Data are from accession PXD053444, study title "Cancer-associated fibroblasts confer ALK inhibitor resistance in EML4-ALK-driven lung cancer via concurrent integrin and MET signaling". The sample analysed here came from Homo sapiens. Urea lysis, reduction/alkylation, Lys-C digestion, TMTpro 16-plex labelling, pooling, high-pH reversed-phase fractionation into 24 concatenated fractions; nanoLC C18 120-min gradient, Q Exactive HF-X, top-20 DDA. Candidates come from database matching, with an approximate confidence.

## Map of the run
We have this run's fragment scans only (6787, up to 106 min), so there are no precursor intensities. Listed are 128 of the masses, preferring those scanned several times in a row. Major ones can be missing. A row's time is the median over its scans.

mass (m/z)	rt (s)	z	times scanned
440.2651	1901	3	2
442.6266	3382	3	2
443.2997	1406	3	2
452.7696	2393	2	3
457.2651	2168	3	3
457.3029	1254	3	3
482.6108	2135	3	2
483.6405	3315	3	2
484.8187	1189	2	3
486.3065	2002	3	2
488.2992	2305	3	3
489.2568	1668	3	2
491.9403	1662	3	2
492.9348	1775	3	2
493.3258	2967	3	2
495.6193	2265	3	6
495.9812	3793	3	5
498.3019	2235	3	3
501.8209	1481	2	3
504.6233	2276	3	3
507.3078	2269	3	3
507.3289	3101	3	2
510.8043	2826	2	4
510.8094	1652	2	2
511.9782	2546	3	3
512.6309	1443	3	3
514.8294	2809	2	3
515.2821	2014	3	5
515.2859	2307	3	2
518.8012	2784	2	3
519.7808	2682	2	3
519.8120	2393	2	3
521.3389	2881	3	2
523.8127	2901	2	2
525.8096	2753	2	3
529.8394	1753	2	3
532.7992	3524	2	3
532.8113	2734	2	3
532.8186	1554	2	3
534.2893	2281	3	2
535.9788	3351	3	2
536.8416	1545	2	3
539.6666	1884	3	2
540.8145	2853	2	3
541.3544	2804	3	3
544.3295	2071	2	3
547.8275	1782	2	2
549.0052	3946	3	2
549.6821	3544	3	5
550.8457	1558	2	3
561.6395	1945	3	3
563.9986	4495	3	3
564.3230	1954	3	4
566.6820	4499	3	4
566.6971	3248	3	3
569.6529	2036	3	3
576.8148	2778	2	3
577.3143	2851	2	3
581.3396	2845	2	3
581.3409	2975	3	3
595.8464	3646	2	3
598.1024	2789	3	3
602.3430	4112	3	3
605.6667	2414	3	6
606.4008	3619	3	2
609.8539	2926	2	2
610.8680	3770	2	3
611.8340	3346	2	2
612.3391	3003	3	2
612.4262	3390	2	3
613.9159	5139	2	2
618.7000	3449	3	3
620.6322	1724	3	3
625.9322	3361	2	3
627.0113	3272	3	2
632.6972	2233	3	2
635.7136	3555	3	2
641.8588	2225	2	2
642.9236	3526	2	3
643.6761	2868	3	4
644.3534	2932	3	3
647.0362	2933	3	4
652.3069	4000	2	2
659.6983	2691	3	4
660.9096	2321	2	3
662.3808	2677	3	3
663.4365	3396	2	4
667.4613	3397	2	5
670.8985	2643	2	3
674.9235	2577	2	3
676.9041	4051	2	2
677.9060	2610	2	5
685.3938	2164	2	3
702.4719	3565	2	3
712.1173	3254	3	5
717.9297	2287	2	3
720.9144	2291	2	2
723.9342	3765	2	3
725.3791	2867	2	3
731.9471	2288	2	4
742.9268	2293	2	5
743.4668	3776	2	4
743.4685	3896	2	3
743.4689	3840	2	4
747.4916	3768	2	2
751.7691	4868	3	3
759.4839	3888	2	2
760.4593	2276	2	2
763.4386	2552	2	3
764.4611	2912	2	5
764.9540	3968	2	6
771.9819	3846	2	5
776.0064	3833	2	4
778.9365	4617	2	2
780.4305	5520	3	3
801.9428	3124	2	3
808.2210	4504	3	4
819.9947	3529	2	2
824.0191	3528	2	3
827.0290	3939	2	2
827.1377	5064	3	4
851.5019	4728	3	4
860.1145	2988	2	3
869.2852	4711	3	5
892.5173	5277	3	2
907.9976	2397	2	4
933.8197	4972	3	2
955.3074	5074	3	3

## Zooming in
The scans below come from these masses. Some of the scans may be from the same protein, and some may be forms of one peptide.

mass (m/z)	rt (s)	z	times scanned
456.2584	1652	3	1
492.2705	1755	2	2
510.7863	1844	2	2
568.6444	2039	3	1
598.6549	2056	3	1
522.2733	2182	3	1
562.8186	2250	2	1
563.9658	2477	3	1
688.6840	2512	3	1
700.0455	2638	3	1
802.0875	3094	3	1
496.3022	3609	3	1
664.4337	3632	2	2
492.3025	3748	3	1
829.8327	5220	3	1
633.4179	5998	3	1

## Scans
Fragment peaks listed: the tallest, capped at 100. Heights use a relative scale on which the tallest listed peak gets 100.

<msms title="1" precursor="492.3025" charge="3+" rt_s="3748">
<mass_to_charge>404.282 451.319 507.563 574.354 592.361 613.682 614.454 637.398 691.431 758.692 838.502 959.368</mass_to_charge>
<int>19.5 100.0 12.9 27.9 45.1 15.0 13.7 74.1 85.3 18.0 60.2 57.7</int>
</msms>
Fragment matches: {"y1": 451.319, "y2": 637.398, "b1": 404.282, "b3": 592.361, "b4": 691.431, "b5": 838.502, "b3-H2O": 574.354}
Possible identities:
#1 [+304.2071]-VSTVFWK[+304.2071] | secure
Source protein: Eukaryotic translation initiation factor 3 subunit A (EIF3A, Q14152)

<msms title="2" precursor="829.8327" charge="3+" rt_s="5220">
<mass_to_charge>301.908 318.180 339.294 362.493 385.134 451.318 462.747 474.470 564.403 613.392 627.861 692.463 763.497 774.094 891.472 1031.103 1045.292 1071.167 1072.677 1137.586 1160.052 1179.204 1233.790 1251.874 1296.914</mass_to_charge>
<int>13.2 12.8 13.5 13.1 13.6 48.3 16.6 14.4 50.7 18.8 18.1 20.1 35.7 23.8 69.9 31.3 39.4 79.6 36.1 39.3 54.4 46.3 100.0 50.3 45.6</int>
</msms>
Fragment matches: {"y1": 451.318, "y2": 564.403, "y3": 692.463, "y4": 763.497, "y8": 1233.790, "b5": 891.472}
Possible identities:
#1 [+304.2071]-ENTIEHLLPLFLAQLK[+304.2071] | probable
Source protein: Serine/threonine-protein phosphatase 2A 65 kDa regulatory subunit A beta isoform (PPP2R1B, P30154)

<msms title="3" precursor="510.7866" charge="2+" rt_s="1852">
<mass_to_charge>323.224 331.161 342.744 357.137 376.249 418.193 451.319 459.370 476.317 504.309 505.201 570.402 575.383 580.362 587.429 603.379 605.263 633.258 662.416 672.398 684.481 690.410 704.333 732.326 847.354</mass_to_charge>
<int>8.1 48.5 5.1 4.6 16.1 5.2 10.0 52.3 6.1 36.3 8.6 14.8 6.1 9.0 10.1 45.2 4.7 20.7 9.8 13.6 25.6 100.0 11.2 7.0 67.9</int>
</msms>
Fragment matches: {"y3": 331.161, "y4": 418.193, "b1": 376.249, "b2": 504.309, "b3": 603.379, "b4": 690.410, "b4-H2O": 672.398, "a2": 476.317, "a3": 575.383, "a4": 662.416}
Possible identities:
#1 [+304.2071]-AQVSPQS | probable
Source protein: Serine/arginine repetitive matrix protein 1 (SRRM1, Q8IYB3)

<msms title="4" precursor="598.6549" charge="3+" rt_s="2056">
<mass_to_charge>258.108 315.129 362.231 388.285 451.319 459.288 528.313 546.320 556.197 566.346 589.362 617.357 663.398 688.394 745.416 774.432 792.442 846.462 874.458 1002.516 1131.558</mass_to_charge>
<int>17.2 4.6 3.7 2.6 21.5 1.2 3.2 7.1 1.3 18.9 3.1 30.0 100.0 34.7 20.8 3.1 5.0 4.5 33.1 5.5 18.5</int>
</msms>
Fragment matches: {"y1": 451.319, "y2": 566.346, "y3": 663.398, "y4": 792.442, "b1": 362.231, "b2": 459.288, "b3": 546.320, "b4": 617.357, "b5": 688.394, "b6": 745.416, "b7": 874.458, "b8": 1002.516, "b9": 1131.558, "y4-H2O": 774.432, "b3-H2O": 528.313, "a4": 589.362, "a7": 846.462, "int. EQ": 258.108, "int. GEQ": 315.129}
Possible identities:
#1 [+304.2071]-GPSAAGEQEPDK[+304.2071] | secure
Source protein: Methionine aminopeptidase 2 (METAP2, P50579)

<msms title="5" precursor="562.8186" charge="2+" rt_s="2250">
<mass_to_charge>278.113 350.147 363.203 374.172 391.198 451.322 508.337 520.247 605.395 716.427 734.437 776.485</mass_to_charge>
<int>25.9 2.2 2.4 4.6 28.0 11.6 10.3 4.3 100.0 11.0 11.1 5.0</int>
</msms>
Fragment matches: {"y1": 451.322, "y2": 508.337, "y3": 605.395, "y4": 734.437, "b2": 278.113, "b3": 391.198, "b4": 520.247, "y4-H2O": 716.427, "b3-NH3": 374.172, "a3": 363.203}
Possible identities:
#1 NYLEPGK[+304.2071] | secure
Source protein: Sarcoplasmic/endoplasmic reticulum calcium ATPase 2 (ATP2A2, P16615)

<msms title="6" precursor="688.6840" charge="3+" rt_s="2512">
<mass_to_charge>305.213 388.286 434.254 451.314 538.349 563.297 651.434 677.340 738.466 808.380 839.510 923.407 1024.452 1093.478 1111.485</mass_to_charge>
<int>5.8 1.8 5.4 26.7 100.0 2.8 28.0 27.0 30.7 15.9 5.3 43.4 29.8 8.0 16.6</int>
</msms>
Fragment matches: {"y1": 451.314, "y2": 538.349, "y3": 651.434, "y4": 738.466, "y5": 839.510, "b1": 434.254, "b2": 563.297, "b3": 677.340, "b4": 808.380, "b5": 923.407, "b6": 1024.452, "b7": 1111.485, "b7-H2O": 1093.478, "tag ion": 305.213}
Possible identities:
#1 [+304.2071]-EENMDTSNTSISK[+304.2071] | secure
Source protein: La-related protein 7 (LARP7, Q4G0J3)

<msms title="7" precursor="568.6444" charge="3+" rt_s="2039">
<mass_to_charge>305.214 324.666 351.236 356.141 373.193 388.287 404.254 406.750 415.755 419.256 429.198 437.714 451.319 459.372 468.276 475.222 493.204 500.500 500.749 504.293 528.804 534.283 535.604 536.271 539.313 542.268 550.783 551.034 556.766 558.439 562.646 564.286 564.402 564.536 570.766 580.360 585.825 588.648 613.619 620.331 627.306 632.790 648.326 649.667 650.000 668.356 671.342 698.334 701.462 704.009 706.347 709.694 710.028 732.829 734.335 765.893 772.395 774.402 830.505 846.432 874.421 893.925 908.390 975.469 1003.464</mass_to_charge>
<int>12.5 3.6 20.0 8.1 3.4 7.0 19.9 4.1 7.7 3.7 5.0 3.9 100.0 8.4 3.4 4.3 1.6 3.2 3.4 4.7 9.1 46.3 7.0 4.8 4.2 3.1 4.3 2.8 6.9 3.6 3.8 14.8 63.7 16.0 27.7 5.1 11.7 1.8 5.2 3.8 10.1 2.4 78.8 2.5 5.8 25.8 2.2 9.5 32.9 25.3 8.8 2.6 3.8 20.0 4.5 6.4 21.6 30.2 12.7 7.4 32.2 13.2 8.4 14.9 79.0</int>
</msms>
Fragment matches: {"y1": 451.319, "y2": 564.402, "y3": 701.462, "y3 2+": 351.236, "y4": 830.505, "y4 2+": 415.755, "y6 2+": 528.804, "y7 2+": 585.825, "b1": 419.256, "b2": 534.283, "b3": 648.326, "b5": 874.421, "b6": 1003.464, "b7 2+": 570.766, "b8 2+": 627.306, "y4-H2O 2+": 406.750, "a3": 620.331, "a5": 846.432, "a6": 975.469, "prec-H2O 3+": 562.646, "int. PEEH": 493.204, "tag ion": 305.214}
Possible identities:
#1 [+304.2071]-NDNPEEHLK[+304.2071] | secure
Source protein: Transport and Golgi organization protein 1 homolog (MIA3, Q5JRA6)

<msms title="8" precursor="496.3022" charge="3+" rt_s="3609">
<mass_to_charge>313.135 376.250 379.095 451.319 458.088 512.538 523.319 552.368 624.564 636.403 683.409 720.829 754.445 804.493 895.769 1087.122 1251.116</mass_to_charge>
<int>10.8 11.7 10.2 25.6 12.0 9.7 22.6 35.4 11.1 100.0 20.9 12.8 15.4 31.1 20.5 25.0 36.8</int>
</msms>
Fragment matches: {"y1": 451.319, "y2": 552.368, "y3": 683.409, "y4": 754.445, "b1": 376.250, "b2": 523.319, "b3": 636.403, "b5": 804.493}
Possible identities:
#1 [+304.2071]-AFLPAMTK[+304.2071] | secure
Source protein: Estradiol 17-beta-dehydrogenase 11 (HSD17B11, Q8NBQ5)

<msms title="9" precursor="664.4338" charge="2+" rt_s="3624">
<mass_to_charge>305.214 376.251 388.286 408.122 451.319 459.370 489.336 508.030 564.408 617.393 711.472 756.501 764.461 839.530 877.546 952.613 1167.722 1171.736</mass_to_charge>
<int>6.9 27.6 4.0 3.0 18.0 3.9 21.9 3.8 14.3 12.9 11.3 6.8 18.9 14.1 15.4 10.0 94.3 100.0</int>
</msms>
Fragment matches: {"y1": 451.319, "y2": 564.408, "y3": 711.472, "y6": 952.613, "b1": 376.251, "b4": 617.393, "b5": 764.461, "b6": 877.546, "tag ion": 305.214}
Possible identities:
#1 [+304.2071]-AAAVFIK[+304.2071] | probable
Source protein: Vasoactive intestinal polypeptide receptor 1 (VIPR1, P32241)

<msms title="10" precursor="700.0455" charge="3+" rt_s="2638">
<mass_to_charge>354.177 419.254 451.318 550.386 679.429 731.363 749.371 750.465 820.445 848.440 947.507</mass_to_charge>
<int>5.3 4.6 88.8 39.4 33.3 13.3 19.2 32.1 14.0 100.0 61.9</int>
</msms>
Fragment matches: {"y1": 451.318, "y2": 550.386, "y3": 679.429, "y4": 750.465, "b1": 419.254, "b4": 749.371, "b5": 848.440, "b6": 947.507, "b4-H2O": 731.363, "a5": 820.445}
Possible identities:
#1 [+304.2071]-NQDSVVNGTEAEVK[+304.2071] | secure
Source protein: Striatin (STRN, O43815)

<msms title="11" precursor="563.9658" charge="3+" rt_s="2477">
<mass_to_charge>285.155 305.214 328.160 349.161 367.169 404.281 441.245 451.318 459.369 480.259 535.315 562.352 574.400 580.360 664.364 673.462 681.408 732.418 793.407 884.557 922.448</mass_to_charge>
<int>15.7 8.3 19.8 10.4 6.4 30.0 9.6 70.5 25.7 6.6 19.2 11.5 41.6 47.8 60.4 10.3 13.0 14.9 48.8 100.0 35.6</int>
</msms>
Fragment matches: {"y1": 451.318, "y2": 580.360, "y3": 681.408, "b1": 404.281, "b2": 535.315, "b3": 664.364, "b4": 793.407, "b5": 922.448, "y2-H2O": 562.352, "tag ion": 305.214}
Possible identities:
#1 [+304.2071]-VMEEESTEK[+304.2071] | secure
Source protein: La-related protein 7 (LARP7, Q4G0J3)

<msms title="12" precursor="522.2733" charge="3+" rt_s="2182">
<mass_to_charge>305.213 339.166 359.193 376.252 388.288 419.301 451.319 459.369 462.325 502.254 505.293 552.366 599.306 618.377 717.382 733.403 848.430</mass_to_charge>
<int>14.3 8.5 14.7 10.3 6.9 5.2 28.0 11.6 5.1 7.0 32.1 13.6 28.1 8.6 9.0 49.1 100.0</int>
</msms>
Fragment matches: {"y6": 717.382, "y6 2+": 359.193, "b1": 376.252, "b2": 505.293, "b3": 618.377, "b4": 733.403, "b5": 848.430, "y4-NH3": 502.254, "y5-NH3": 599.306, "tag ion": 305.213}
Possible identities:
#1 [+304.2071]-AELDDTPMRGR | secure
Source protein: Splicing factor, proline- and glutamine-rich (SFPQ, P23246)

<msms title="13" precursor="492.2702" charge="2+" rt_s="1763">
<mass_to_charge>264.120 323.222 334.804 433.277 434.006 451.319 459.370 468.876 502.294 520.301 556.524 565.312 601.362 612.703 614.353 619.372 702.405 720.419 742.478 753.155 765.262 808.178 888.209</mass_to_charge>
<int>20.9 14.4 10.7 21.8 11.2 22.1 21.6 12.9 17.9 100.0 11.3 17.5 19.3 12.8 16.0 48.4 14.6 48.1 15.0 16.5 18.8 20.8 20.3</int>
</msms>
Fragment matches: {"y3": 264.120, "b1": 433.277, "b2": 520.301, "b3": 619.372, "b4": 720.419, "b2-H2O": 502.294, "b3-H2O": 601.362, "b4-H2O": 702.405}
Possible identities:
#1 [+304.2071]-QSVTSSA | probable
Source protein: Nck-associated protein 1 (NCKAP1, Q9Y2A7)

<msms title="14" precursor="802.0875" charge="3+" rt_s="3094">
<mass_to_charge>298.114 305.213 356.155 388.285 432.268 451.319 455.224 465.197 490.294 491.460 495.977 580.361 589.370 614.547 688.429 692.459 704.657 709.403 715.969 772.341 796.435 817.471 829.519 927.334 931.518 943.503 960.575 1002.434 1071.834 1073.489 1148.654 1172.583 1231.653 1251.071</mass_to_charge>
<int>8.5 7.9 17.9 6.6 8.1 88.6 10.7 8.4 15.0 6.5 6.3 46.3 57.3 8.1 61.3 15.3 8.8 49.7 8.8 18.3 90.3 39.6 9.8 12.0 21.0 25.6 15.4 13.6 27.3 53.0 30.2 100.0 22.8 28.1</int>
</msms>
Fragment matches: {"y1": 451.319, "y2": 580.361, "y3": 709.403, "y4": 796.435, "y5": 943.503, "b2": 490.294, "b4": 688.429, "b5": 817.471, "b6": 931.518, "b9": 1231.653, "int. TEFS": 465.197, "tag ion": 305.213}
Possible identities:
#1 [+304.2071]-GQVVENNSVTEFSEEK[+304.2071] | secure
Source protein: Serine/threonine-protein kinase RIO2 (RIOK2, Q9BVS4)

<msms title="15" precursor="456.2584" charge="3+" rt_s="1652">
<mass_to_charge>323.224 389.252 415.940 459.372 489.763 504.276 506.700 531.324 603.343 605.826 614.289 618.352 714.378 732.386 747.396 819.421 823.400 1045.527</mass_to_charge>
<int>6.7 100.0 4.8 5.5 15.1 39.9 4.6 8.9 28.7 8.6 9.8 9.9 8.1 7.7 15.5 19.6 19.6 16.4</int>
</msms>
Fragment matches: {"y3": 389.252, "y4": 504.276, "y5": 603.343, "y6": 732.386, "y7": 819.421, "b6 2+": 489.763, "y6-H2O": 714.378, "b2-NH3": 531.324, "b3-NH3": 618.352, "b4-NH3": 747.396}
Possible identities:
#1 [+304.2071]-SRSEVDLTR | secure
Source protein: GMP reductase 2 (GMPR2, Q9P2T1)

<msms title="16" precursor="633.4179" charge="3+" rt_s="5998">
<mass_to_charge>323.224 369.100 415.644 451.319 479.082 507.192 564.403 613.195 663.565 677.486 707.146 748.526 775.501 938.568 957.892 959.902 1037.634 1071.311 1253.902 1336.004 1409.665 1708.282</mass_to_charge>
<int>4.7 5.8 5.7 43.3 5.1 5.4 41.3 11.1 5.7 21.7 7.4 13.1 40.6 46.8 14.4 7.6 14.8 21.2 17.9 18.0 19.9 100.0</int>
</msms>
Fragment matches: {"y1": 451.319, "y2": 564.403, "y3": 677.486, "y4": 748.526, "b4": 775.501, "b5": 938.568, "b6": 1037.634}
Possible identities:
#1 [+304.2071]-LFPLYVLALLK[+304.2071] | secure
Source protein: Protein transport protein Sec24B (SEC24B, O95487)

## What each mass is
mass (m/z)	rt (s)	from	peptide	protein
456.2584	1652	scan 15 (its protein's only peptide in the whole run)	[+304.2071]-SRSEVDLTR	GMPR2 (rests on one peptide)
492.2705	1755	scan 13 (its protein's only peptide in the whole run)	[+304.2071]-QSVTSSA	NCKAP1 (rests on one peptide)
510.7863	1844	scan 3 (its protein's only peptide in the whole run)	[+304.2071]-AQVSPQS	SRRM1 (rests on one peptide)
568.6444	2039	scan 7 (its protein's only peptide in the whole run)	[+304.2071]-NDNPEEHLK[+304.2071]	MIA3 (rests on one peptide)
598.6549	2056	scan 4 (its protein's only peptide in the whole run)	[+304.2071]-GPSAAGEQEPDK[+304.2071]	METAP2 (rests on one peptide)
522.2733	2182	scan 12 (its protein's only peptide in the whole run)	[+304.2071]-AELDDTPMRGR	SFPQ (rests on one peptide)
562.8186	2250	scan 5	NYLEPGK[+304.2071]	ATP2A2
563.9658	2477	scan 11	[+304.2071]-VMEEESTEK[+304.2071]	LARP7
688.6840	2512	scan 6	[+304.2071]-EENMDTSNTSISK[+304.2071]	LARP7
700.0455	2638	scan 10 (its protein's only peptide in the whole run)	[+304.2071]-NQDSVVNGTEAEVK[+304.2071]	STRN (rests on one peptide)
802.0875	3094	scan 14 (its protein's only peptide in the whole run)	[+304.2071]-GQVVENNSVTEFSEEK[+304.2071]	RIOK2 (rests on one peptide)
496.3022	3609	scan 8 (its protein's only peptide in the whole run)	[+304.2071]-AFLPAMTK[+304.2071]	HSD17B11 (rests on one peptide)
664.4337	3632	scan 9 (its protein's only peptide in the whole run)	[+304.2071]-AAAVFIK[+304.2071]	VIPR1 (rests on one peptide)
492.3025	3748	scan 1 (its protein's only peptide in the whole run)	[+304.2071]-VSTVFWK[+304.2071]	EIF3A (rests on one peptide)
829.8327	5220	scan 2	[+304.2071]-ENTIEHLLPLFLAQLK[+304.2071]	PPP2R1B
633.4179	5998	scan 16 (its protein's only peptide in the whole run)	[+304.2071]-LFPLYVLALLK[+304.2071]	SEC24B (rests on one peptide)

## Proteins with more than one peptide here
- Scans 6 and 11: 2 peptides of La-related protein 7 (LARP7, Q4G0J3). These scans cover residues 11-19 and 238-250 of its 582 residues.